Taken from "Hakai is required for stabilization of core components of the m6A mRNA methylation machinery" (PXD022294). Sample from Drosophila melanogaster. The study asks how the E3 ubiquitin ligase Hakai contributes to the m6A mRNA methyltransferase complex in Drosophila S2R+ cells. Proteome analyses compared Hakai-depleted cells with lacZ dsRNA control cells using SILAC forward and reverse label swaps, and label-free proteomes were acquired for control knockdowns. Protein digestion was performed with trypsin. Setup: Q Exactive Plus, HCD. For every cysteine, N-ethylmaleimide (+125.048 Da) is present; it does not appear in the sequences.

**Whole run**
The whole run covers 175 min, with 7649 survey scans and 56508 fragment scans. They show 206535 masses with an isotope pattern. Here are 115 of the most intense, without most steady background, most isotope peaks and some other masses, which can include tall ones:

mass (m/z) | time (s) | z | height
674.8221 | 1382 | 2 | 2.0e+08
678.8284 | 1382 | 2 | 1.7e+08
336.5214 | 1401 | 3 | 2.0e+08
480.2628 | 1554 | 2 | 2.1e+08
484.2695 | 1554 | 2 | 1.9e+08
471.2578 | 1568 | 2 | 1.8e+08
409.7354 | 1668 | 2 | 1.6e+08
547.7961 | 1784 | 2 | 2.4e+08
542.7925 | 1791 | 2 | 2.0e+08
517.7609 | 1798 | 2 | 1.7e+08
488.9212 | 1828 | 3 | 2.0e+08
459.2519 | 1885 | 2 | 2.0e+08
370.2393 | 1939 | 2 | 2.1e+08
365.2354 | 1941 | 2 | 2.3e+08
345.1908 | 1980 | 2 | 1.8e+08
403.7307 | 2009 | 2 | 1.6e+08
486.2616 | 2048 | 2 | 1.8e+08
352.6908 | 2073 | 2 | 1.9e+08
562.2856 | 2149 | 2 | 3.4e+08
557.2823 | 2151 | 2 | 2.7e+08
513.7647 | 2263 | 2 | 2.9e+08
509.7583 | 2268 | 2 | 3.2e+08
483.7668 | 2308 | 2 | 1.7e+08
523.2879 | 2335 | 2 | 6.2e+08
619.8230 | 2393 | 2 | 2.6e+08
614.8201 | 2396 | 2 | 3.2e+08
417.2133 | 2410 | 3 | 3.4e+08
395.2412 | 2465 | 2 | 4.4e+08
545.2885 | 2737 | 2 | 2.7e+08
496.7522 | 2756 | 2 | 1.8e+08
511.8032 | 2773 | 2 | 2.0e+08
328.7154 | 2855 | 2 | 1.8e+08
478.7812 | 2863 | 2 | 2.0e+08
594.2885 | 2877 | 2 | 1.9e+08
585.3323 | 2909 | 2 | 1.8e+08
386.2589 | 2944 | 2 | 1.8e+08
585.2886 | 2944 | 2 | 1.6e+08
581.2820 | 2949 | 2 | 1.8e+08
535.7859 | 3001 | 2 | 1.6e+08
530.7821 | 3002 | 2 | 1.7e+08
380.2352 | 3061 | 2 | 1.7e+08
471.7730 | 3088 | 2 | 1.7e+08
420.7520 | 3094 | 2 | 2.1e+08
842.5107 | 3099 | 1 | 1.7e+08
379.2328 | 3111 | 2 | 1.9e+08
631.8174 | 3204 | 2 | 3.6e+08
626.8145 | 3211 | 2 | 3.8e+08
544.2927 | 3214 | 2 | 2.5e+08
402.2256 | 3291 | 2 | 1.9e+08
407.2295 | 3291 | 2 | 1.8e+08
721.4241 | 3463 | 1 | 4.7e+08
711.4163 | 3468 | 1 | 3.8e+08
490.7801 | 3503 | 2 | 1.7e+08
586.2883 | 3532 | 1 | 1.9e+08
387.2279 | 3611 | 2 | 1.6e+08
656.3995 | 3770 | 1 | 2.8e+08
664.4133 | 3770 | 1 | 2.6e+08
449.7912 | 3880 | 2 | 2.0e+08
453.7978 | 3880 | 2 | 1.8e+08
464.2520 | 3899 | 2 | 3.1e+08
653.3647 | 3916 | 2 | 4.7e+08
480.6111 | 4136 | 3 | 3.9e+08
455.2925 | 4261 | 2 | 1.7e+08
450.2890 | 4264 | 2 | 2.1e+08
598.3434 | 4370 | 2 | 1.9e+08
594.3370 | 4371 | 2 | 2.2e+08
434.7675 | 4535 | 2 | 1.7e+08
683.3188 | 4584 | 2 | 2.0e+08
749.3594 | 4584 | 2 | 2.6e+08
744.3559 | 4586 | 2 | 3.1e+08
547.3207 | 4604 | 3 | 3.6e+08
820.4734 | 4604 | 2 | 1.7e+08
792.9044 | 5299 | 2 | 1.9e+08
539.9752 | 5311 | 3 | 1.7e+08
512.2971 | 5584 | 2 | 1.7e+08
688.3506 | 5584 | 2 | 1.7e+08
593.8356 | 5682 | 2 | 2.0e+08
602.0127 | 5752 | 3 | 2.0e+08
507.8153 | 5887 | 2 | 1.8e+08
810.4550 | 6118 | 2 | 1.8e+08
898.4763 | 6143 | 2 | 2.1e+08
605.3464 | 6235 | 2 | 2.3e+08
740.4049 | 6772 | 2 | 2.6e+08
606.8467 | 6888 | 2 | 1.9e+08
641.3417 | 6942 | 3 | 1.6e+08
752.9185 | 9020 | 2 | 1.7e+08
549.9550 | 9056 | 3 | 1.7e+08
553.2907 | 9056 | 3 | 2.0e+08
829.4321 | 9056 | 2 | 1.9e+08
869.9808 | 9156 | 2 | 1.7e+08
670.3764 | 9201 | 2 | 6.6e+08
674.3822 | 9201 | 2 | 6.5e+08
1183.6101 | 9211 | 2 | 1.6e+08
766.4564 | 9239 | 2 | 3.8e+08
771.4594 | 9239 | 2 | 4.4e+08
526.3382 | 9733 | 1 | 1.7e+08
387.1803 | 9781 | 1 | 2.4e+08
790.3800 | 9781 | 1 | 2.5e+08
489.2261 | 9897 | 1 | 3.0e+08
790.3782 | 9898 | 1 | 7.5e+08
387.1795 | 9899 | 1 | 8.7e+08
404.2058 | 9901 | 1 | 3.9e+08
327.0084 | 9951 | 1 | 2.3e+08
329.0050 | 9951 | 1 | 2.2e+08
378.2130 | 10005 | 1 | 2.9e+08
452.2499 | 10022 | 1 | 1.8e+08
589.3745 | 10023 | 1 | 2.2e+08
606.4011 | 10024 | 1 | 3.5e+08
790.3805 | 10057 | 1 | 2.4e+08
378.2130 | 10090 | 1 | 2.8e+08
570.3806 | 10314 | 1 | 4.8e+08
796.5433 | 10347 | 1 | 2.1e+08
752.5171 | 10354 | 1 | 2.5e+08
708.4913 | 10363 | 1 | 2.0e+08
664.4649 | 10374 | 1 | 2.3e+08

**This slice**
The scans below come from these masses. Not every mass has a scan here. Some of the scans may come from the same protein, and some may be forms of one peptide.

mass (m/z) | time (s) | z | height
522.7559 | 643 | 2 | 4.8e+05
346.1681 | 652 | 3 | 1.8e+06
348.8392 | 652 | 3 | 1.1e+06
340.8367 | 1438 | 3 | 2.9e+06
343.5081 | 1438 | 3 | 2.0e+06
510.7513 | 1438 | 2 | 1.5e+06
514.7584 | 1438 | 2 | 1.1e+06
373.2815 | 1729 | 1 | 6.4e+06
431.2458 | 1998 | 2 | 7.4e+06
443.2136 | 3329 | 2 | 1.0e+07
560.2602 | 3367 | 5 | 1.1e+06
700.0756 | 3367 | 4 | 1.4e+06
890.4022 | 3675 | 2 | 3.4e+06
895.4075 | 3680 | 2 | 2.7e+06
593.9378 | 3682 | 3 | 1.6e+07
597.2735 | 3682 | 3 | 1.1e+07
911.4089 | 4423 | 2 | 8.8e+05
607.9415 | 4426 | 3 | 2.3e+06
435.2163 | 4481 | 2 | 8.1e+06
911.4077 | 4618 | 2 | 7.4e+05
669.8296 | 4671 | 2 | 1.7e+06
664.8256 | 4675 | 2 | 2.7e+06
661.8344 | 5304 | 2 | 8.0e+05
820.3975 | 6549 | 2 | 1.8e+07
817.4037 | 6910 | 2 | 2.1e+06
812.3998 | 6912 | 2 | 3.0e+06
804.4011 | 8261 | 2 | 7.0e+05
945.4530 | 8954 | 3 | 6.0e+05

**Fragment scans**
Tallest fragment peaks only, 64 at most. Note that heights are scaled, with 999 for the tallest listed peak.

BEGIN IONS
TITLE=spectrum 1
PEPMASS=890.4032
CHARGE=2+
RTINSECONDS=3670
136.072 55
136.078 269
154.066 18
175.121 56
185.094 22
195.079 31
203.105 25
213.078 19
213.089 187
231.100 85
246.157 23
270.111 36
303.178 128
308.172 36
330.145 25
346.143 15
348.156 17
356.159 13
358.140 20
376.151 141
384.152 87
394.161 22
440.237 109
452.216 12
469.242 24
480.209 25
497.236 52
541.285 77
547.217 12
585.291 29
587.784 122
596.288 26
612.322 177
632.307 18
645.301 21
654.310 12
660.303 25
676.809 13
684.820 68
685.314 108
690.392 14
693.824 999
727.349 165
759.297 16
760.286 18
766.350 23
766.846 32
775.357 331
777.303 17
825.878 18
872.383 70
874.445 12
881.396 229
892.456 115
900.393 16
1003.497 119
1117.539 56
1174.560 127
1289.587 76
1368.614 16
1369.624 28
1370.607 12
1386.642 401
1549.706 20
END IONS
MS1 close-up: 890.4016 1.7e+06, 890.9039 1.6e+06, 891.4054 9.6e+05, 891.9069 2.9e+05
Ions assigned: y(13)++ at 693.824; y(13) at 1386.642; y(14)++ at 775.357; immonium Y at 136.078; prec-H2O++ at 881.396; b(2)-H2O at 213.089; y(6) at 612.322; y(7) at 727.349; b(3)-H2O at 376.151; y(3) at 303.178; y(11) at 1174.560; y(11)++ at 587.784; y(9) at 1003.497; y(4) at 440.237; y(13)-NH3++ at 685.314; int(PDGN) at 384.152; b(2) at 231.100; y(5) at 541.285; y(12) at 1289.587; b(8)-H2O at 872.383; y(13)-H2O++ at 684.820; y(10) at 1117.539; y(1) at 175.121; int(PDGNL) at 497.236; int(PDG) at 270.111; y(14)-NH3++ at 766.846; y(13)-NH3 at 1369.624; a(2) at 203.105; int(PDGNLY) at 660.303; y(2) at 246.157; y(14)-H2O++ at 766.350; b(3) at 394.161; y(12)++ at 645.301; y(14) at 1549.706; b(7)-NH3 at 760.286; y(15)++ at 825.878; b(7) at 777.303; b(7)-H2O at 759.297
ID: ETYPDGNLYDATHGAR
Certainty: confident, 99%

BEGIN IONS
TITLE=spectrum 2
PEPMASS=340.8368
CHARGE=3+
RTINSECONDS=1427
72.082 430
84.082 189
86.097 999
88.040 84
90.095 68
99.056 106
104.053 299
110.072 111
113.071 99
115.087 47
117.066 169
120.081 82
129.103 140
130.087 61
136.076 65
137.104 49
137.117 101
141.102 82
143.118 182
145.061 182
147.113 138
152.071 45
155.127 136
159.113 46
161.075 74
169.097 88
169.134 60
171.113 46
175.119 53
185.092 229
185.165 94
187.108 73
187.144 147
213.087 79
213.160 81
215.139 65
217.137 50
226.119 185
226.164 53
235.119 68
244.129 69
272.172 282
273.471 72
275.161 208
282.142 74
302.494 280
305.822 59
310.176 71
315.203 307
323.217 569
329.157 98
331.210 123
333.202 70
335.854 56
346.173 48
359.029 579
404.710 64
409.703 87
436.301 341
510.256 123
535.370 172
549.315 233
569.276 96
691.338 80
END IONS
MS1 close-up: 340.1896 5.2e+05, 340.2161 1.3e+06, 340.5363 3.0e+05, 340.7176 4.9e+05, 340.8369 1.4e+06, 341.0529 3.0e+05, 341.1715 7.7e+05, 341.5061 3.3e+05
Ions assigned: y(3) at 315.203; immonium M at 104.053; y(9)+++ at 302.494; y(5) at 549.315; a(2) at 185.092; y(5)++ at 275.161; immonium K-NH3 at 84.082; y(1)-H2O at 129.103; y(1) at 147.113; immonium H at 110.072; a(1) at 88.040; b(2) at 213.087; y(8)++ at 404.710; y(1)-NH3 at 130.087
ID: DPAGMPHPAK
Certainty: fairly confident, 90%

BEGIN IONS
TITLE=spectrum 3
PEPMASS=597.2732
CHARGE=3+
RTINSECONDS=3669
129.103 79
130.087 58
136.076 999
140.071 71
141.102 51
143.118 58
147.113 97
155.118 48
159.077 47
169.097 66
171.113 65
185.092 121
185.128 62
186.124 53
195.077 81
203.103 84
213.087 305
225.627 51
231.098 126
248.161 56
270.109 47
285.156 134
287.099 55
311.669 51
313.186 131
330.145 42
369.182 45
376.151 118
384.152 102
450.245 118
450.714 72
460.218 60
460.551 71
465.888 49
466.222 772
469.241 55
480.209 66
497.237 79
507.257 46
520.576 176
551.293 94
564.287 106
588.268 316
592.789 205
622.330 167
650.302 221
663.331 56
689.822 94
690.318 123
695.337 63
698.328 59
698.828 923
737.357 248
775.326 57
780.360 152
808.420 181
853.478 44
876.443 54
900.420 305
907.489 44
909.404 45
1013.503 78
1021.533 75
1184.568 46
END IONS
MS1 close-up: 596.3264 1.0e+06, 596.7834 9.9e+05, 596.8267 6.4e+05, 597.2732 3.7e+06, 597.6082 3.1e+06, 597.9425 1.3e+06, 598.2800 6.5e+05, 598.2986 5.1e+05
Relative to scan 1, the neutral mass is about 10.01 Da heavier. Shared peaks include scan 1's b(2). Shifted by that mass: scan 1's y(1) to 185.128, y(3) to 313.186, y(4) to 450.245, y(5) to 551.293, y(6) to 622.330.
Ions assigned: immonium Y at 136.076; y(13)++ at 698.828; y(13)+++ at 466.222; y(8) at 900.420; b(2)-H2O at 213.087; y(7) at 737.357; y(12)++ at 650.302; y(11)++ at 592.789; y(14)+++ at 520.576; y(6) at 622.330; y(14)++ at 780.360; int(GNL) at 285.156; y(3) at 313.186; b(2) at 231.098; y(13)-NH3++ at 690.318; y(4) at 450.245; b(3)-H2O at 376.151; int(PDGN) at 384.152; y(5) at 551.293; y(13)-H2O++ at 689.822; a(2) at 203.103; int(PDGNL) at 497.237; y(9) at 1013.503; y(8)++ at 450.714; y(1) at 185.128; int(DGN) at 287.099; y(4)++ at 225.627; y(6)++ at 311.669; int(PDG) at 270.109; y(9)++ at 507.257; y(11) at 1184.568; y(7)++ at 369.182
ID: ETYPDGNLYDATHGAR[+10.0083]
Certainty: confident, 99%

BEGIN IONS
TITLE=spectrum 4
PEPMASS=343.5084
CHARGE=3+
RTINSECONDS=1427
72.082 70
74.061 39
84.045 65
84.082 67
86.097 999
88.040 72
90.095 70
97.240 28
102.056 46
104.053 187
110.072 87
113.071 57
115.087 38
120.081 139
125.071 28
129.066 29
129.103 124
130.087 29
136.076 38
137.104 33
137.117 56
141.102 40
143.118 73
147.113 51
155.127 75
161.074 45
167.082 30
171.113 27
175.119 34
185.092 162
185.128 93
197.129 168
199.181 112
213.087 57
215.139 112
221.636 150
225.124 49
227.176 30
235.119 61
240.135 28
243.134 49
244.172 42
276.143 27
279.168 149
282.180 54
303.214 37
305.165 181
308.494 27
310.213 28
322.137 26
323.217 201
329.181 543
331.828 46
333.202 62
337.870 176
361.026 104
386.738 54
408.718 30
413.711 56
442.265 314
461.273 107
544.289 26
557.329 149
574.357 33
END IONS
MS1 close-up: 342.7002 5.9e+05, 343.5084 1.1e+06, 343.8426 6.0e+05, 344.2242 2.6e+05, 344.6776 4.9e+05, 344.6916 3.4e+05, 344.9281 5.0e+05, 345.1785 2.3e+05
Ions assigned: y(4)-H2O at 442.265; y(3) at 323.217; immonium M at 104.053; y(9)+++ at 305.165; a(2) at 185.092; y(5)++ at 279.168; y(5) at 557.329; immonium H at 110.072; y(1) at 155.127; a(1) at 88.040; b(2) at 213.087; y(1)-H2O at 137.117; y(8)++ at 408.718
ID: DPAGMPHPAK[+8.0142]
Certainty: doubtful, 35%
Other candidates: something else - leaning, 65%

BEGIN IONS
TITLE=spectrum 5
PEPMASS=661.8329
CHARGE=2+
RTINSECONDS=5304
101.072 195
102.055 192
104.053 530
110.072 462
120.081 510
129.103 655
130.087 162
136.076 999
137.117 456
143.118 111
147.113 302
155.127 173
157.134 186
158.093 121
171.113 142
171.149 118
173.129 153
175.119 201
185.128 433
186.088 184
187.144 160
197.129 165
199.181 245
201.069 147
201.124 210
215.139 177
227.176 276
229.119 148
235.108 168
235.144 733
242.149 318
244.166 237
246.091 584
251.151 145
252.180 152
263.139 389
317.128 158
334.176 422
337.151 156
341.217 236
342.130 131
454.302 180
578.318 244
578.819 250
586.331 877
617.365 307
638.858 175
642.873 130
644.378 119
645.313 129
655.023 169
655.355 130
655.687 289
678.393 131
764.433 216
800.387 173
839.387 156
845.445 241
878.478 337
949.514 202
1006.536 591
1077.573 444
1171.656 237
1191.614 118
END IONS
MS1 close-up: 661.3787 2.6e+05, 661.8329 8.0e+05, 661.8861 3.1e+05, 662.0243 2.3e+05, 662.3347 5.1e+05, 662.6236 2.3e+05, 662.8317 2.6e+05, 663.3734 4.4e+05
Ions assigned: immonium Y at 136.076; y(9) at 1006.536; b(2) at 246.091; immonium M at 104.053; immonium F at 120.081; y(10) at 1077.573; y(1) at 185.128; y(7) at 878.478; y(2) at 242.149; y(5) at 617.365; y(3) at 341.217; y(6) at 764.433; y(8) at 949.514; y(4) at 454.302; b(3) at 317.128; y(11) at 1191.614
ID: MNAGANFYIVGR[+10.0083]
Certainty: confident, 99%

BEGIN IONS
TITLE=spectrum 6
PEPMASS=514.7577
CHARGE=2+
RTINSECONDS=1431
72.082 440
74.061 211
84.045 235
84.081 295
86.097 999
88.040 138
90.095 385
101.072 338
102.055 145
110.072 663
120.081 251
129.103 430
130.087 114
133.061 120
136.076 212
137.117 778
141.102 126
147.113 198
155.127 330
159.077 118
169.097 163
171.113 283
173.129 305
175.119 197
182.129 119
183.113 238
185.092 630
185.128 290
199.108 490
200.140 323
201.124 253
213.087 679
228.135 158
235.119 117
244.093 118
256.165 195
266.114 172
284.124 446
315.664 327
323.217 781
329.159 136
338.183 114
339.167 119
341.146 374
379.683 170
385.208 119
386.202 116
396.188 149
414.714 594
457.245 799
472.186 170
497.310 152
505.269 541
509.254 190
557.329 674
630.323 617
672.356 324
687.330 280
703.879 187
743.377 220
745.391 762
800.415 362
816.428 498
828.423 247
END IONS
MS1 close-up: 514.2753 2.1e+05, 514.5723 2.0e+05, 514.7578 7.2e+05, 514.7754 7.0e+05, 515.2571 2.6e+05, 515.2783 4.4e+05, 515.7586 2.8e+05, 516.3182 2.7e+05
Against scan 2, this peptide measures about 8.01 Da heavier. Recurring here: scan 2's b(2). Moved by the same mass: scan 2's y(1) to 155.127, y(3) to 323.217, y(5) to 557.329.
Ions assigned: y(9)++ at 457.245; y(3) at 323.217; y(1)-H2O at 137.117; y(7) at 745.391; b(2) at 213.087; y(5) at 557.329; immonium H at 110.072; a(2) at 185.092; y(8) at 816.428; b(3) at 284.124; b(4) at 341.146; y(1) at 155.127; b(3)-H2O at 266.114; b(5) at 472.186; a(1) at 88.040
ID: DPAGMPHPAK[+8.0142]
Certainty: confident, 99%

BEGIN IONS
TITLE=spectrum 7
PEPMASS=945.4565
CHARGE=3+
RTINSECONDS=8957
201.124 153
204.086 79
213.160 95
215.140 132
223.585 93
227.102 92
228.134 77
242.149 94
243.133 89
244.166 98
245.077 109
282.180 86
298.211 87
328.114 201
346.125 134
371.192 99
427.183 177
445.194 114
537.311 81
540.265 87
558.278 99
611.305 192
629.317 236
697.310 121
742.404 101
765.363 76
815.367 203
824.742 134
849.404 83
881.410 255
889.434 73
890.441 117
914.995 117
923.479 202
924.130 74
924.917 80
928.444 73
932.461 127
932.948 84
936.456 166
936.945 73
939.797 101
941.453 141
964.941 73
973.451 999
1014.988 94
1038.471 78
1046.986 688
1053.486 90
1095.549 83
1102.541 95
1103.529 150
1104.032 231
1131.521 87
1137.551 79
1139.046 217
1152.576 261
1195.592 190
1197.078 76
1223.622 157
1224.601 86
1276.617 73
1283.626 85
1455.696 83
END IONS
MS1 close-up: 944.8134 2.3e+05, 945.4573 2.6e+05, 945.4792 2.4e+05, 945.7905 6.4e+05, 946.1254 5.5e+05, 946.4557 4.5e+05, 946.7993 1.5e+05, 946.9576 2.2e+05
Ions assigned: y(17)++ at 973.451; y(18)++ at 1046.986; y(10) at 1152.576; y(15)++ at 881.410; b(6) at 629.317; y(19)++ isotope at 1104.032; y(20)++ at 1139.046; b(3)-H2O at 328.114; b(6)-H2O at 611.305; y(21)++ at 1195.592; b(4)-H2O at 427.183; y(11) at 1223.622; y(2)-NH3 at 201.124; y(19)++ at 1103.529; y(17)-CH4SO++ at 941.453; b(3) at 346.125; b(4) at 445.194; b(2) at 245.077; b(7) at 742.404; b(5) at 558.278; int(VL) at 213.160; y(18)-CH4SO++ at 1014.988; int(LAI) at 298.211; b(5)-H2O at 540.265; b(12)-H2O at 1283.626; y(9) at 1095.549; y(16)++ at 924.917; y(18)-NH3++ at 1038.471; int(VQ) at 228.134; prec-CH4SO+++ at 924.130; y(17)-NH3++ at 964.941
ID: EDTVLAIFPSPMM[+15.9949]YAGPTEVQWHAK
Certainty: tentative, 50%
Other candidates: EDTVLAIFPSPM[+15.9949]MYAGPTEVQWHAK - tentative, 45%
The site of the modification is ambiguous.

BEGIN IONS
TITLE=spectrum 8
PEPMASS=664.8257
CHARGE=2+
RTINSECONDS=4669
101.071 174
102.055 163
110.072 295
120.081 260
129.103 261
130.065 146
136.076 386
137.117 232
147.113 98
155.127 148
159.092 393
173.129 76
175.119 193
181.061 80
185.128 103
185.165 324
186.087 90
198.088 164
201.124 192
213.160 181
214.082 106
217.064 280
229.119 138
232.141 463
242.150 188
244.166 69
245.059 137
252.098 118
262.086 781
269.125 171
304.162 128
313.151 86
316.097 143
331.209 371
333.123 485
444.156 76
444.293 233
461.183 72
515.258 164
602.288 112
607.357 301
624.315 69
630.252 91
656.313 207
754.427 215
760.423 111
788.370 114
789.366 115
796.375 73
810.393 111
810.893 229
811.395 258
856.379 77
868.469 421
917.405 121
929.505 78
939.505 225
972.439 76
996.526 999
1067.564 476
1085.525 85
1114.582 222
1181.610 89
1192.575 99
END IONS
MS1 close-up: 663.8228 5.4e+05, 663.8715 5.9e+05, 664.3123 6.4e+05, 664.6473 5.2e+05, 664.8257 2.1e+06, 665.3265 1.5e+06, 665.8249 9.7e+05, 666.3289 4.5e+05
Ions assigned: y(9) at 996.526; b(2) at 262.086; b(3) at 333.123; y(10) at 1067.564; y(2) at 232.141; y(7) at 868.469; immonium Y at 136.076; y(3) at 331.209; int(IV-CO) at 185.165; y(5) at 607.357; immonium F at 120.081; y(4) at 444.293; y(8) at 939.505; y(6) at 754.427; prec-NH3++ at 656.313; y(1) at 175.119; int(IV) at 213.160; b(3)-CH4SO at 269.125; b(2)-CH4SO at 198.088; b(3)-NH3 at 316.097; b(2)-NH3 at 245.059; int(NA) at 186.087; y(11) at 1181.610; b(5)-NH3 at 444.156; b(5) at 461.183
ID: M[+15.9949]NAGANFYIVGR
Certainty: confident, 99%

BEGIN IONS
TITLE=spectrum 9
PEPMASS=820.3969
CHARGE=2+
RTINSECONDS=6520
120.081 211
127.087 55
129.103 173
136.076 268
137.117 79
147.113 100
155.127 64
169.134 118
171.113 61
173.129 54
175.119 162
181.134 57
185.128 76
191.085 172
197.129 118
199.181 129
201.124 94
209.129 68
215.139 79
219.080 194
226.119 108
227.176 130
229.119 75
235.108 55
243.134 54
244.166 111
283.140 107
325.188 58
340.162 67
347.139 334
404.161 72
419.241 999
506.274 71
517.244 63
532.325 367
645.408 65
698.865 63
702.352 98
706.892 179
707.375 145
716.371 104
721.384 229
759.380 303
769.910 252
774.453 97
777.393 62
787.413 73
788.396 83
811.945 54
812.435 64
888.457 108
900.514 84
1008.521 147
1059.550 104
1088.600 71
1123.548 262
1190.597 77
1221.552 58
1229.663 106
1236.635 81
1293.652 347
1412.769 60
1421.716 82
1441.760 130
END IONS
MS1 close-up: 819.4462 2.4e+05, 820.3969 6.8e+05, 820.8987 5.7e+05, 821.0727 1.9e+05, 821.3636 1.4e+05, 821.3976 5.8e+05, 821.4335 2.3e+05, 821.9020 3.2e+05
Ions assigned: y(3) at 419.241; y(4) at 532.325; y(11) at 1293.652; b(3) at 347.139; y(9) at 1123.548; immonium F at 120.081; b(2) at 219.080; a(2) at 191.085; y(1) at 175.119; y(8) at 1008.521; int(IL) at 227.176; int(IL-CO) at 199.181; b(3)-CH4SO at 283.140; y(9)-CH4SO at 1059.550; y(12)-H2O++ at 702.352; y(6) at 774.453; int(LD-CO) at 201.124; prec-CH4SO++ at 788.396; y(12) at 1421.716; y(10) at 1236.635; int(EI-CO) at 215.139; int(LD) at 229.119; b(4) at 404.161; b(4)-CH4SO at 340.162; y(5) at 645.408; b(5) at 517.244; int(GL) at 171.113; b(11) at 1221.552; int(EI) at 243.134
ID: M[+15.9949]AQGLDSM[+15.9949]EILPFR
Certainty: confident, 99%

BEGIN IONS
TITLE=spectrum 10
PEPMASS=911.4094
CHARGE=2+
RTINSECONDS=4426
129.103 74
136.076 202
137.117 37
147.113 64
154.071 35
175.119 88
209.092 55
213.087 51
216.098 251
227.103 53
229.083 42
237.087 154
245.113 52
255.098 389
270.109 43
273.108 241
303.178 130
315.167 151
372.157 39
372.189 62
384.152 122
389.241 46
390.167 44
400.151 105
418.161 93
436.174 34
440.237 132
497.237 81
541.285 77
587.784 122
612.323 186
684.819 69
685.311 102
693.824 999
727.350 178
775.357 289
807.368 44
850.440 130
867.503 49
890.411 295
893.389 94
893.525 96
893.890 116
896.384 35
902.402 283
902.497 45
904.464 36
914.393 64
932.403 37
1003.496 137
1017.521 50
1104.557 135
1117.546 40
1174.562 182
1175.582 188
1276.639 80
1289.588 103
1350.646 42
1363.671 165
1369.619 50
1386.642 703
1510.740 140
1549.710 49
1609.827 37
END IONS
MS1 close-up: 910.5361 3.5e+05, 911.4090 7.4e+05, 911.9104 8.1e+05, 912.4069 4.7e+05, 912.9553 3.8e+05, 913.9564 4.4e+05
Relative to scan 1, the neutral mass is about 42.01 Da heavier. Recurring here: that scan's y(10), y(11), y(11)++, y(12), y(13), y(13)++, y(14) and y(14)++. Shifted by that mass: that scan's b(2) to 273.108, b(3) to 436.174.
Ions assigned: y(13)++ at 693.824; y(13) at 1386.642; b(2)-H2O at 255.098; y(8) at 890.411; y(14)++ at 775.357; prec-H2O++ at 902.402; b(2) at 273.108; immonium Y at 136.076; y(6) at 612.323; y(11) at 1174.562; y(7) at 727.350; y(9) at 1003.496; y(4) at 440.237; y(3) at 303.178; int(PDGN) at 384.152; y(11)++ at 587.784; y(12) at 1289.588; y(13)-NH3++ at 685.311; b(3)-H2O at 418.161; y(1) at 175.119; int(PDGNL) at 497.237; y(5) at 541.285; y(13)-H2O++ at 684.819; b(8)-H2O at 914.393; a(2) at 245.113; int(PD) at 213.087; y(13)-NH3 at 1369.619; y(14) at 1549.710; int(PDG) at 270.109; y(10) at 1117.546; b(8) at 932.403; b(3) at 436.174
ID: [+42.0106]-ETYPDGNLYDATHGAR
Certainty: fairly confident, 85%
Other candidates: something else - doubtful, 15%

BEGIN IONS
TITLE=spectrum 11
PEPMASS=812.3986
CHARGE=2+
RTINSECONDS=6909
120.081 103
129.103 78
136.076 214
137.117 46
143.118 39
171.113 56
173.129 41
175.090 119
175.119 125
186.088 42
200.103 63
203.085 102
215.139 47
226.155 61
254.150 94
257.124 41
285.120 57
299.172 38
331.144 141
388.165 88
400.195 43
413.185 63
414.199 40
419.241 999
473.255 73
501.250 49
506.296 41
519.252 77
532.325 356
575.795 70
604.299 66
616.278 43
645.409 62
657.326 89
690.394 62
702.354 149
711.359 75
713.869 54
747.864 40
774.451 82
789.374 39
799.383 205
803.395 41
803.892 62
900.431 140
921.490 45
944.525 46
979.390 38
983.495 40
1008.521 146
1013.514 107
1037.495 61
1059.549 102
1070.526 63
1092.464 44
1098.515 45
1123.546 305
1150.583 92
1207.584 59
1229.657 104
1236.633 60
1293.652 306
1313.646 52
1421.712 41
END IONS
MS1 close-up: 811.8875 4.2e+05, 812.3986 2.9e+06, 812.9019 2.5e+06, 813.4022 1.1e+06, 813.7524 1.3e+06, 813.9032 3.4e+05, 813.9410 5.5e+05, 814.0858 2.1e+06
Compared with scan 9, this peptide measures about 16.00 Da lighter. Recurring here: scan 9's y(4), y(5), y(6), y(8), y(9), y(10), y(11) and y(12). Shifted by that mass: scan 9's b(2) to 203.085, b(3) to 331.144, b(4) to 388.165, b(5) to 501.250.
Ions assigned: y(3) at 419.241; y(4) at 532.325; y(11) at 1293.652; y(9) at 1123.546; y(12)-H2O++ at 702.354; y(8) at 1008.521; b(3) at 331.144; y(1) at 175.119; a(2) at 175.090; y(11)-CH4SO at 1229.657; immonium F at 120.081; b(2) at 203.085; y(9)-CH4SO at 1059.549; b(4) at 388.165; y(6) at 774.451; y(12)++ at 711.359; a(5) at 473.255; int(AQ) at 200.103; prec-NH3++ at 803.892; y(5) at 645.409; y(10) at 1236.633; int(GL) at 171.113; b(5) at 501.250; y(8)-CH4SO at 944.525; y(7) at 921.490; b(10) at 1092.464; b(6) at 616.278; int(QG) at 186.088; int(AQG) at 257.124; prec-H2O++ at 803.395; y(12) at 1421.712; int(QGLD) at 414.199; int(GL-CO) at 143.118; b(9) at 979.390; int(QGL) at 299.172
ID: MAQGLDSM[+15.9949]EILPFR
Certainty: confident, 99%

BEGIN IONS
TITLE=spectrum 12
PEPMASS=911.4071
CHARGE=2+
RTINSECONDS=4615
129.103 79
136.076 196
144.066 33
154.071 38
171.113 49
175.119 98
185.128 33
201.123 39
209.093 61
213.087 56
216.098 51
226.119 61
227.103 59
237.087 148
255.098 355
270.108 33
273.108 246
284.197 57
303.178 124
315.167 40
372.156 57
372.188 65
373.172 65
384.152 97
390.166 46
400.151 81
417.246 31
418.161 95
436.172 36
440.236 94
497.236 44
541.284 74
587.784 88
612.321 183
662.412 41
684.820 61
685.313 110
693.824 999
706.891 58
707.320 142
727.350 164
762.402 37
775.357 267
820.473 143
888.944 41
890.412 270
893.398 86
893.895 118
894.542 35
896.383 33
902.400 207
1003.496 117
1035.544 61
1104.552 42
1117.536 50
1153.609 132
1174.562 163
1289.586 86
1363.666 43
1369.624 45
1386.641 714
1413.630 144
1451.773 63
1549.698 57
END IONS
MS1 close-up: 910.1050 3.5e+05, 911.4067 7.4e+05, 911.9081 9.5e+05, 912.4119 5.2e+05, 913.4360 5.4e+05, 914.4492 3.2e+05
The same precursor as scan 10, but 3 min later. Recurring here: scan 10's y(10), y(11), y(11)++, y(12), y(13), y(13)++, y(14) and y(14)++.
Ions assigned: y(13)++ at 693.824; y(13) at 1386.641; b(2)-H2O at 255.098; y(8) at 890.412; y(14)++ at 775.357; b(2) at 273.108; prec-H2O++ at 902.400; immonium Y at 136.076; y(6) at 612.321; y(7) at 727.350; y(11) at 1174.562; y(3) at 303.178; y(9) at 1003.496; y(13)-NH3++ at 685.313; y(1) at 175.119; int(PDGN) at 384.152; b(3)-H2O at 418.161; y(4) at 440.236; y(11)++ at 587.784; y(12) at 1289.586; y(5) at 541.284; y(13)-H2O++ at 684.820; y(14) at 1549.698; int(PD) at 213.087; y(10) at 1117.536; y(13)-NH3 at 1369.624; int(PDGNL) at 497.236; b(3) at 436.172; int(PDG) at 270.108; a(1) at 144.066
ID: [+42.0106]-ETYPDGNLYDATHGAR
Certainty: fairly confident, 85%
Other candidates: something else - doubtful, 15%

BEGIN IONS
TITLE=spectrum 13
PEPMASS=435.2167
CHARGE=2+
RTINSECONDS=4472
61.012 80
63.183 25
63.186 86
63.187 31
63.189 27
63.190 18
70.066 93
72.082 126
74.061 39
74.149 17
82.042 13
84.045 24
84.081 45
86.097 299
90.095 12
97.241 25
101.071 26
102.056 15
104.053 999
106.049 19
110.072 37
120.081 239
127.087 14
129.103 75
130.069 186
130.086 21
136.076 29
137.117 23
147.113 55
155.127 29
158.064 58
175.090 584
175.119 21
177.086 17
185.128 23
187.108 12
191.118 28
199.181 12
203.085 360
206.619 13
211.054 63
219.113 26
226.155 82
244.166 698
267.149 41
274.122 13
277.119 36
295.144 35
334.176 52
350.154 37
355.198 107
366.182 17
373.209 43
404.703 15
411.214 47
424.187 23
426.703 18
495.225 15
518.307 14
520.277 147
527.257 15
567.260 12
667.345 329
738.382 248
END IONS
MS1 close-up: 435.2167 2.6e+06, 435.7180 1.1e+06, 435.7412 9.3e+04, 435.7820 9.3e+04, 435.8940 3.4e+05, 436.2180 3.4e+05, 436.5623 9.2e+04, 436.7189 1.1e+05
Ions assigned: immonium M at 104.053; y(2) at 244.166; a(2) at 175.090; b(2) at 203.085; y(5) at 667.345; y(6) at 738.382; immonium F at 120.081; y(4) at 520.277; y(3)-H2O at 355.198; immonium P at 70.066; y(2)-H2O at 226.155; y(1)-H2O at 129.103; y(1) at 147.113; y(5)++ at 334.176; immonium K-NH3 at 84.081; y(3) at 373.209; int(FF-CO) at 267.149; b(3) at 350.154; int(FE) at 277.119; int(FF) at 295.144; int(AF-CO) at 191.118; int(AF) at 219.113; immonium E-H2O at 84.045; int(FFE) at 424.187; y(1)-NH3 at 130.086; prec-NH3++ at 426.703; int(AFF) at 366.182; int(AFFE) at 495.225; immonium E at 102.056
ID: MAFFEPK
Certainty: confident, 99%

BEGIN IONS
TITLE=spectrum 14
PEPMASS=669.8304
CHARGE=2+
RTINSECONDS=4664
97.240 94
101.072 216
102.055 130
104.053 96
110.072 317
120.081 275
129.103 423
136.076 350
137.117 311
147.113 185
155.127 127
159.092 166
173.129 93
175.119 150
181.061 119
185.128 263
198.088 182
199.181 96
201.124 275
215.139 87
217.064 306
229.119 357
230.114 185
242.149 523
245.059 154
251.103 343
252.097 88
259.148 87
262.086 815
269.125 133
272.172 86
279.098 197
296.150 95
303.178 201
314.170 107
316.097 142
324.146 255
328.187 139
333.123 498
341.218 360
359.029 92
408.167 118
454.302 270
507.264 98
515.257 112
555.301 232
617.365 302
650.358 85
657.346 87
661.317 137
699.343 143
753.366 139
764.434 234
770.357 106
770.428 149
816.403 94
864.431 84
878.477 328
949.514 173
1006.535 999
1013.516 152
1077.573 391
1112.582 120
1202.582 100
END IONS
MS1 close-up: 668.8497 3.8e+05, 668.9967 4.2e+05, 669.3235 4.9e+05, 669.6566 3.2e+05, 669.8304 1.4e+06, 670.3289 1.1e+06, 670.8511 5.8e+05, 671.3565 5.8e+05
Against scan 8, the neutral mass is about 10.01 Da heavier. Recurring here: that scan's b(2) and b(3). Shifted by that mass: scan 8's y(1) to 185.128, y(2) to 242.149, y(3) to 341.218, y(4) to 454.302, y(5) to 617.365.
Ions assigned: y(9) at 1006.535; b(2) at 262.086; y(2) at 242.149; b(3) at 333.123; y(10) at 1077.573; y(3) at 341.218; immonium Y at 136.076; y(7) at 878.477; y(5) at 617.365; immonium F at 120.081; y(4) at 454.302; y(1) at 185.128; y(6) at 764.434; b(2)-CH4SO at 198.088; y(8) at 949.514; b(2)-NH3 at 245.059; b(3)-NH3 at 316.097; prec-NH3++ at 661.317; b(3)-CH4SO at 269.125; immonium M at 104.053
ID: M[+15.9949]NAGANFYIVGR[+10.0083]
Certainty: confident, 99%

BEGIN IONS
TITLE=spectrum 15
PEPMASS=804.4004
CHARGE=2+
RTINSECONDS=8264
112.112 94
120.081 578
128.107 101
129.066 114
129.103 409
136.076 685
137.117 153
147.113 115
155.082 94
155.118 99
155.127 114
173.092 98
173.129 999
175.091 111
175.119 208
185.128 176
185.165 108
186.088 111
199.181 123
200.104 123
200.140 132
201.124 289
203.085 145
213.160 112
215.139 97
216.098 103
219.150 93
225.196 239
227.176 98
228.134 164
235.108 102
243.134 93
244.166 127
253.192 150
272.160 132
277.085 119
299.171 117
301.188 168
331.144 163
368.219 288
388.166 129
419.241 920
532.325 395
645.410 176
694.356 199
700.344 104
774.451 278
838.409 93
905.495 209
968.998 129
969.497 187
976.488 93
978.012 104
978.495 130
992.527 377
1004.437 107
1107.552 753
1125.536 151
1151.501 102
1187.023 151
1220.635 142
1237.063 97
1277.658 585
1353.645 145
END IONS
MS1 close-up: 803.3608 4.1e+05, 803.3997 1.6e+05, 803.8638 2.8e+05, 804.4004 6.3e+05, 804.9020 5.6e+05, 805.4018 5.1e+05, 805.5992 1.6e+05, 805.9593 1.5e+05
Compared with scan 11, the neutral mass is about 16.00 Da lighter. The peaks in common include that scan's b(2), b(3), b(4), y(1), y(3), y(4), y(5) and y(6). Moved by the same mass: that scan's y(7) to 905.495, y(8) to 992.527, y(9) to 1107.552, y(10) to 1220.635, y(11) to 1277.658.
Ions assigned: y(3) at 419.241; y(9) at 1107.552; y(11) at 1277.658; immonium F at 120.081; y(4) at 532.325; y(8) at 992.527; y(6) at 774.451; y(7) at 905.495; y(1) at 175.119; y(12)-H2O++ at 694.356; y(5) at 645.410; b(3) at 331.144; b(2) at 203.085; y(10) at 1220.635; b(4) at 388.166; int(IL-CO) at 199.181; int(AQ) at 200.104; int(QGL) at 299.171; a(2) at 175.091; int(QG) at 186.088; int(IL) at 227.176; int(EI-CO) at 215.139; int(EI) at 243.134
ID: MAQGLDSMEILPFR
Certainty: confident, 99%

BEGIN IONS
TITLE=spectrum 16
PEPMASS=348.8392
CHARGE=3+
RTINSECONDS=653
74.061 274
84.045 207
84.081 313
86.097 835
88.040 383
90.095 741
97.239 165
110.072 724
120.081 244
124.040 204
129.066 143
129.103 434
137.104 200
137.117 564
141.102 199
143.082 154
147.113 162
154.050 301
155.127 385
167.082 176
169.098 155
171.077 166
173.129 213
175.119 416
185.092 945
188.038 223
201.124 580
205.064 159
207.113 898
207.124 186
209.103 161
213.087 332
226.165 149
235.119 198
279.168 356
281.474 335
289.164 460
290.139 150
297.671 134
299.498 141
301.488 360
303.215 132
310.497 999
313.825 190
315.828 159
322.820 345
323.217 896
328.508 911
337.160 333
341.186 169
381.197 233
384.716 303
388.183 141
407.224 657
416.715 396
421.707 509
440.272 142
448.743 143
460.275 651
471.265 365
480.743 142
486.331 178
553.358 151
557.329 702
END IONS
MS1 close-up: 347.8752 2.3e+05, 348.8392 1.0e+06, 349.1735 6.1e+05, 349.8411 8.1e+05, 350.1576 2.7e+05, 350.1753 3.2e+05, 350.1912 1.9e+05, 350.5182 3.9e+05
Relative to scan 6, this peptide measures about 15.99 Da heavier. Shared peaks include scan 6's b(2), y(1), y(3) and y(5).
Ions assigned: y(9)+++ at 310.497; a(2) at 185.092; y(3) at 323.217; immonium H at 110.072; y(5) at 557.329; y(4) at 460.275; y(1)-H2O at 137.117; y(8)++ at 416.715; y(1) at 155.127; a(1) at 88.040; y(5)++ at 279.168; b(2) at 213.087; y(8)-CH4SO++ at 384.716; y(7)++ at 381.197; y(2) at 226.165
ID: DPAGM[+15.9949]PHPAK[+8.0142]
Certainty: confident, 99%

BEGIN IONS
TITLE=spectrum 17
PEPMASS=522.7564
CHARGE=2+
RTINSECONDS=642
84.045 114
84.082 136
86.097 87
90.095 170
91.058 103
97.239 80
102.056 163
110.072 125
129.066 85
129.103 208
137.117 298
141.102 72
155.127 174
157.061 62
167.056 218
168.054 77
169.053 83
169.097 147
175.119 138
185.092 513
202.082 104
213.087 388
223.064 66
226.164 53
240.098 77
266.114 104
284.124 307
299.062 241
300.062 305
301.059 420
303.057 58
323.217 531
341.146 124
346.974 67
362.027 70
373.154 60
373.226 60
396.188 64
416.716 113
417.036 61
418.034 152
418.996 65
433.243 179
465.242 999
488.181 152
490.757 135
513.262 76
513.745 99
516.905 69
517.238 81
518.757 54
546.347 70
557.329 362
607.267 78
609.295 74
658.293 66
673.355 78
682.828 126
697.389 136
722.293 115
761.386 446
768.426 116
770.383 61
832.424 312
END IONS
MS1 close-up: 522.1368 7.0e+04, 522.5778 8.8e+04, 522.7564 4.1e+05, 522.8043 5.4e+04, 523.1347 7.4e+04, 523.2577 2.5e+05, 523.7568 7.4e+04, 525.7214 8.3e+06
Same neutral mass as scan 16, at another charge and at about the same time. Recurring here: that scan's b(2), y(1), y(2), y(3), y(5) and y(8)++.
Ions assigned: y(9)++ at 465.242; y(3) at 323.217; a(2) at 185.092; y(7) at 761.386; b(2) at 213.087; y(5) at 557.329; y(8) at 832.424; b(3) at 284.124; y(1)-H2O at 137.117; y(9)-CH4SO++ at 433.243; y(1) at 155.127; b(5) at 488.181; int(PA) at 169.097; y(7)-CH4SO at 697.389; prec-CH4SO++ at 490.757; immonium H at 110.072; b(4) at 341.146; y(8)-CH4SO at 768.426; b(7) at 722.293; y(8)++ at 416.716; b(3)-H2O at 266.114; prec-H2O++ at 513.745; int(AG) at 129.066; int(PAGM[+15.9949]PH) at 607.267; int(PA-CO) at 141.102; b(7)-CH4SO at 658.293; int(PAGM[+15.9949]) at 373.154; y(2) at 226.164
ID: DPAGM[+15.9949]PHPAK[+8.0142]
Certainty: confident, 99%

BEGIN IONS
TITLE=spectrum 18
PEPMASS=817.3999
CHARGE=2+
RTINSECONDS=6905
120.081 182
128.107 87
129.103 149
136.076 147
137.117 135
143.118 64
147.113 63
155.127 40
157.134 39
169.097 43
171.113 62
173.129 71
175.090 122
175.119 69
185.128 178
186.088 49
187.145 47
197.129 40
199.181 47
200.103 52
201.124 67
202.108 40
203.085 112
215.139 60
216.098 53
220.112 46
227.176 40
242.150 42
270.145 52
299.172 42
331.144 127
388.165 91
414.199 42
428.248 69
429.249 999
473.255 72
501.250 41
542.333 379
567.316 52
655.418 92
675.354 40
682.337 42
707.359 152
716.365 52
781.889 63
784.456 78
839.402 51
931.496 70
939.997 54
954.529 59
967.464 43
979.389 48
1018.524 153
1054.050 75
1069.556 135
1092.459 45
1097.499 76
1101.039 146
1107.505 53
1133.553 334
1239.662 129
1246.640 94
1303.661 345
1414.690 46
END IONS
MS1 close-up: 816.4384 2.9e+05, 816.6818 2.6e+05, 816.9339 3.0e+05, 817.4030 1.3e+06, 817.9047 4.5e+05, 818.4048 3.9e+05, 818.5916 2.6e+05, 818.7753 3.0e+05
Relative to scan 11, the neutral mass is about 10.00 Da heavier. Recurring here: that scan's b(2), b(3), b(4), b(5) and b(9). Shifted by that mass: scan 11's y(1) to 185.128, y(3) to 429.249, y(4) to 542.333, y(5) to 655.418, y(6) to 784.456.
Ions assigned: y(3) at 429.249; y(4) at 542.333; y(11) at 1303.661; y(9) at 1133.553; immonium F at 120.081; y(1) at 185.128; y(8) at 1018.524; y(12)-H2O++ at 707.359; y(9)-CH4SO at 1069.556; y(11)-CH4SO at 1239.662; b(3) at 331.144; a(2) at 175.090; b(2) at 203.085; y(10) at 1246.640; y(5) at 655.418; b(4) at 388.165; y(6) at 784.456; a(5) at 473.255; y(7) at 931.496; int(GL-CO) at 143.118; int(GL) at 171.113; y(8)-CH4SO at 954.529; y(12)++ at 716.365; int(AQ) at 200.103; int(QG) at 186.088; b(9) at 979.389; int(IL-CO) at 199.181; y(12)-NH3 at 1414.690; int(QGL) at 299.172; int(QGLD) at 414.199; b(5) at 501.250; int(IL) at 227.176
ID: MAQGLDSM[+15.9949]EILPFR[+10.0083]
Certainty: confident, 99%

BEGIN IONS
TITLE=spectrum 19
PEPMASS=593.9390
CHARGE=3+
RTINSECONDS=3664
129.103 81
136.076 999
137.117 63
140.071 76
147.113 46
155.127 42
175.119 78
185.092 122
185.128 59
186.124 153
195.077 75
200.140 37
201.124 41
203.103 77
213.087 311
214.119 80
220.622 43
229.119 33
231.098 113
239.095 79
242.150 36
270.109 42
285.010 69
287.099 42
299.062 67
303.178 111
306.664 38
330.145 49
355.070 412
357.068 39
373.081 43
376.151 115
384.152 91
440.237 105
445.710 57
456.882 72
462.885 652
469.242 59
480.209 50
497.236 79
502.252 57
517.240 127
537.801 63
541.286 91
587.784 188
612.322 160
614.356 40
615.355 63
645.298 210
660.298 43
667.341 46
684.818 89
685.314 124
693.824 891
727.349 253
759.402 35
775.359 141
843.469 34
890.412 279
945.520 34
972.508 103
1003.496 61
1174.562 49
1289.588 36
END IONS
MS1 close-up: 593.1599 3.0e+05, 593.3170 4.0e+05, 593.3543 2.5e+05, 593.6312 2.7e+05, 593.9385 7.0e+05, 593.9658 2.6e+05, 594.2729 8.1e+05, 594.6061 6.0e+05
Same neutral mass as scan 1, at another charge and at about the same time. Recurring here: that scan's y(7), y(9), y(11), y(11)++, y(12), y(12)++, y(13)++ and y(14)++.
Ions assigned: immonium Y at 136.076; y(13)++ at 693.824; y(13)+++ at 462.885; b(2)-H2O at 213.087; y(8) at 890.412; y(7) at 727.349; y(12)++ at 645.298; y(11)++ at 587.784; y(6) at 612.322; y(14)++ at 775.359; y(14)+++ at 517.240; y(13)-NH3++ at 685.314; b(3)-H2O at 376.151; b(2) at 231.098; y(3) at 303.178; y(4) at 440.237; y(5) at 541.286; int(PDGN) at 384.152; y(13)-H2O++ at 684.818; int(PDGNL) at 497.236; y(1) at 175.119; a(2) at 203.103; y(9) at 1003.496; y(9)++ at 502.252; y(8)++ at 445.710; y(11) at 1174.562; y(4)++ at 220.622; int(PDGNLY) at 660.298; int(DGN) at 287.099; int(PDG) at 270.109; y(6)++ at 306.664; y(12) at 1289.588
ID: ETYPDGNLYDATHGAR
Certainty: confident, 99%

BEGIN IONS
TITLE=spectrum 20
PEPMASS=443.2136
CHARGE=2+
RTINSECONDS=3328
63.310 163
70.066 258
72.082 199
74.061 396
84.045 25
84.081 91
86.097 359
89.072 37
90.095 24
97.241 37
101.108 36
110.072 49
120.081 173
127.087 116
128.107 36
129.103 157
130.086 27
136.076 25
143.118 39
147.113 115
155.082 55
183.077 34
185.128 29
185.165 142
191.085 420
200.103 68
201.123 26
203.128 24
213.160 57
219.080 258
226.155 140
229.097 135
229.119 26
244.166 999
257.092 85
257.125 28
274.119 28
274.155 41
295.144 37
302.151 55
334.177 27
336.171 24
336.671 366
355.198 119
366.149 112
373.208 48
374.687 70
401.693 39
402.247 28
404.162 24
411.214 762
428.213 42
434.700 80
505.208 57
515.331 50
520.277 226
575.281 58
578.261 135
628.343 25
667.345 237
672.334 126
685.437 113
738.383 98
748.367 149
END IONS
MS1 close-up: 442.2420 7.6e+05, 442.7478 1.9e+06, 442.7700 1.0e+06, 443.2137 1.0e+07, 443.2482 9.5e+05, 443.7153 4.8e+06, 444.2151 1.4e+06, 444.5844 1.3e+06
Relative to scan 13, the neutral mass is about 15.99 Da heavier. The peaks in common include that scan's y(1), y(2), y(3), y(4), y(5), y(5)++ and y(6). Moved by the same mass: scan 13's b(2) to 219.080, b(3) to 366.149.
Ions assigned: y(2) at 244.166; prec-CH4SO++ at 411.214; a(2) at 191.085; immonium P at 70.066; b(2) at 219.080; y(5) at 667.345; y(4) at 520.277; immonium F at 120.081; y(1)-H2O at 129.103; y(2)-H2O at 226.155; b(5)-CH4SO at 578.261; y(3)-H2O at 355.198; y(1) at 147.113; b(3) at 366.149; y(6) at 738.383; immonium K-NH3 at 84.081; prec-NH3++ at 434.700; b(3)-CH4SO at 302.151; b(2)-CH4SO at 155.082; y(3) at 373.208; immonium K at 101.108; y(1)-NH3 at 130.086; y(5)++ at 334.177; immonium E-H2O at 84.045
ID: M[+15.9949]AFFEPK
Certainty: confident, 99%

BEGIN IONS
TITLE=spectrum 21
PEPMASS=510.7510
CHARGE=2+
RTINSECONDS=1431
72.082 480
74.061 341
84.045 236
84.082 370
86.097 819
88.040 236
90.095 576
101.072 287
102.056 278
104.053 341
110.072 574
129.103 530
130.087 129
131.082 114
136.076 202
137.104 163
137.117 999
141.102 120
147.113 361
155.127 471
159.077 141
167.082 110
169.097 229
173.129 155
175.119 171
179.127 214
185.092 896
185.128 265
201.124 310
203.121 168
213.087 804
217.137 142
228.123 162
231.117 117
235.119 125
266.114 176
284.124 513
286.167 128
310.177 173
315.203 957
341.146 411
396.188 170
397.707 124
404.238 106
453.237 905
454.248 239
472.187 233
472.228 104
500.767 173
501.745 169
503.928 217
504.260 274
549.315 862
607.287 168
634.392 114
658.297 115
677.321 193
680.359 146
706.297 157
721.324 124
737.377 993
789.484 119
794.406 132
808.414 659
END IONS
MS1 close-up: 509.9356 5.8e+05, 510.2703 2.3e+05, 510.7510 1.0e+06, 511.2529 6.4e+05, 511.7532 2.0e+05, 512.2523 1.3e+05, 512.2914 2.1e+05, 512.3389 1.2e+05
The same neutral mass as scan 2, at another charge and at about the same time. The peaks in common include that scan's b(2), y(1), y(3) and y(5).
Ions assigned: y(7) at 737.377; y(3) at 315.203; y(9)++ at 453.237; a(2) at 185.092; y(5) at 549.315; b(2) at 213.087; y(8) at 808.414; immonium H at 110.072; y(1)-H2O at 129.103; b(3) at 284.124; b(4) at 341.146; immonium K-NH3 at 84.082; y(1) at 147.113; immonium M at 104.053; y(2)-NH3 at 201.124; a(1) at 88.040; b(5) at 472.187; int(PA) at 169.097; b(3)-H2O at 266.114; prec-H2O++ at 501.745; b(7) at 706.297; y(6) at 680.359; y(1)-NH3 at 130.087; int(PH) at 235.119; int(PA-CO) at 141.102
ID: DPAGMPHPAK
Certainty: confident, 99%

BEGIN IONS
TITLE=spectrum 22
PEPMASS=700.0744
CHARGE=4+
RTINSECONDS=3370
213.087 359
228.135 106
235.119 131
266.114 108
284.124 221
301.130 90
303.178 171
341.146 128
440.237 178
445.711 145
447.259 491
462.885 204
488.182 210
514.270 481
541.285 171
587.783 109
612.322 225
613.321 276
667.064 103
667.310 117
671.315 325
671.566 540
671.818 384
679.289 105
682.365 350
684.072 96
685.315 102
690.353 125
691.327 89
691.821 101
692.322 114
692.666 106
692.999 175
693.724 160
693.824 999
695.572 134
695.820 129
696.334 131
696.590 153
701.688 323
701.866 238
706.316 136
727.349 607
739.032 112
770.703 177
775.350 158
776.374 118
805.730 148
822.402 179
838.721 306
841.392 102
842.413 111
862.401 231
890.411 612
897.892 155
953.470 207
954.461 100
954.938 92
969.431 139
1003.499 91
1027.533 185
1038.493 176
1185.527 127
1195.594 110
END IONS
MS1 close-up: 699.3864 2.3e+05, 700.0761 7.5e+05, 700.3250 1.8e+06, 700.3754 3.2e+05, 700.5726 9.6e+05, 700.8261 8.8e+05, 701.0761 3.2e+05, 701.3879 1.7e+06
Compared with scan 19, this peptide measures about 1017.47 Da heavier. Recurring here: that scan's y(7), y(8), y(8)++, y(9), y(11)++, y(13)++, y(13)+++ and y(14)++.
Ions assigned: y(13)++ at 693.824; y(8) at 890.411; y(7) at 727.349; y(25)++++ isotope at 671.566; y(25)++++ 2nd isotope at 671.818; b(2) at 213.087; y(25)++++ at 671.315; y(23)+++ at 838.721; y(24)+++ at 862.401; y(6) at 612.322; b(3) at 284.124; b(5) at 488.182; y(13)+++ at 462.885; y(4) at 440.237; y(21)+++ at 770.703; y(19)++ at 1038.493; y(19)+++ isotope at 692.999; y(5) at 541.285; y(3) at 303.178; y(14)++ at 775.350; b(17)++ at 897.892; y(8)++ at 445.711; b(13)++ at 706.316; prec-H2O++++ at 695.572; int(PH) at 235.119; prec-NH3++++ at 695.820; b(4) at 341.146; y(11)++ at 587.783; b(3)-H2O at 266.114; y(19)+++ at 692.666; int(NL) at 228.135; y(13)-NH3++ at 685.315; prec-CH4SO++++ at 684.072; y(9) at 1003.499
ID: DPAGM[+15.9949]PHPAKETYPDGNLYDATHGAR
Certainty: confident, 99%

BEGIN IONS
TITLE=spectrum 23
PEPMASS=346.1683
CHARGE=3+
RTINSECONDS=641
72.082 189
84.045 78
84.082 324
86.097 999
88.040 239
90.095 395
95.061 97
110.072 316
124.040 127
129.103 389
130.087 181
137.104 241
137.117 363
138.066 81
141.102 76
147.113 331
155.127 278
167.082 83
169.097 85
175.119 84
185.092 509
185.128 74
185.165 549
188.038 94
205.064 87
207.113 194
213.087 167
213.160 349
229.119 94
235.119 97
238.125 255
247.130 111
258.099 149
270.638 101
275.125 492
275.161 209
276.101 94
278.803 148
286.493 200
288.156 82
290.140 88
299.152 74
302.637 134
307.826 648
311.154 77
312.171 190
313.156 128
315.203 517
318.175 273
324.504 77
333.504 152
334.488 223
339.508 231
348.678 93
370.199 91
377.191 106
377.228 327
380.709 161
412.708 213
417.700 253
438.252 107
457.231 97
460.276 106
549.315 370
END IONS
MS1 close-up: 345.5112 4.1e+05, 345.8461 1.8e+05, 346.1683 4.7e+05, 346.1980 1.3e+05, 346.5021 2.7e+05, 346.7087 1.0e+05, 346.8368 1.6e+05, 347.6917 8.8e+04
Relative to scan 16, the neutral mass is about 8.01 Da lighter. Recurring here: scan 16's b(2). Shifted by that mass, divided by the ion's charge: scan 16's y(1) to 147.113, y(3) to 315.203, y(5) to 549.315, y(5)++ to 275.161, y(7)++ to 377.191.
Ions assigned: y(9)+++ at 307.826; y(3) at 315.203; a(2) at 185.092; y(1)-H2O at 129.103; y(5) at 549.315; y(1) at 147.113; immonium K-NH3 at 84.082; immonium H at 110.072; a(1) at 88.040; y(8)++ at 412.708; y(5)++ at 275.161; y(1)-NH3 at 130.087; b(2) at 213.087; y(8)-CH4SO++ at 380.709; y(7)++ at 377.191; int(AGM[+15.9949]) at 276.101; y(6)++ at 348.678
ID: DPAGM[+15.9949]PHPAK
Certainty: confident, 99%

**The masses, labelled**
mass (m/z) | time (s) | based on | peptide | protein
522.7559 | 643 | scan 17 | DPAGM[+15.9949]PHPAK[+8.0142] | Papss
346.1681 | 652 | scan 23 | DPAGM[+15.9949]PHPAK | Papss
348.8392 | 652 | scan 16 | DPAGM[+15.9949]PHPAK[+8.0142] | Papss
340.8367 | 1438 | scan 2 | DPAGMPHPAK | Papss
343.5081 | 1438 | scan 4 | DPAGMPHPAK[+8.0142] (only a guess) | Papss, if the peptide is right
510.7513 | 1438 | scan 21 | DPAGMPHPAK | Papss
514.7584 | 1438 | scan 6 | DPAGMPHPAK[+8.0142] | Papss
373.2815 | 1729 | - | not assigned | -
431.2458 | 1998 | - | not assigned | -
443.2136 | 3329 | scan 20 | M[+15.9949]AFFEPK | Papss
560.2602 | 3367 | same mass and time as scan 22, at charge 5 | DPAGM[+15.9949]PHPAKETYPDGNLYDATHGAR | Papss
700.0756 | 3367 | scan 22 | DPAGM[+15.9949]PHPAKETYPDGNLYDATHGAR | Papss
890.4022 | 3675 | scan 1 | ETYPDGNLYDATHGAR | Papss
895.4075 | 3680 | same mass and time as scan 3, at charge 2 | ETYPDGNLYDATHGAR[+10.0083] | Papss
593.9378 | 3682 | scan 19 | ETYPDGNLYDATHGAR | Papss
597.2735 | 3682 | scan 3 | ETYPDGNLYDATHGAR[+10.0083] | Papss
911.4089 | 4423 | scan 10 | [+42.0106]-ETYPDGNLYDATHGAR | Papss
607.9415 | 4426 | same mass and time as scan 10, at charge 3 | [+42.0106]-ETYPDGNLYDATHGAR | Papss
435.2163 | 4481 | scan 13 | MAFFEPK | Papss
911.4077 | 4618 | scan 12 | [+42.0106]-ETYPDGNLYDATHGAR | Papss
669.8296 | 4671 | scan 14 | M[+15.9949]NAGANFYIVGR[+10.0083] | Papss
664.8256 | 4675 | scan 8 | M[+15.9949]NAGANFYIVGR | Papss
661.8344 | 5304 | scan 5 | MNAGANFYIVGR[+10.0083] | Papss
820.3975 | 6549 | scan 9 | M[+15.9949]AQGLDSM[+15.9949]EILPFR | Papss
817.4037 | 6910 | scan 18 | MAQGLDSM[+15.9949]EILPFR[+10.0083] | Papss
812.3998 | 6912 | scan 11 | MAQGLDSM[+15.9949]EILPFR | Papss
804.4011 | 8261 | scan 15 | MAQGLDSMEILPFR | Papss
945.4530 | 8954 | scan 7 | EDTVLAIFPSPMM[+15.9949]YAGPTEVQWHAK (site uncertain) | Papss

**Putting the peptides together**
- Scans 1, 2, 3, 5, 6, 7, 8, 9, 10, 11, 12, 13, 14, 15, 16, 17, 18, 19, 20, 21, 22 and 23: 7 peptides of LD25351p (Papss, Q961A8). These scans cover residues 485-509, 512-549, 553-566 and 577-583 of its 629 residues. Scan 4 may belong here too.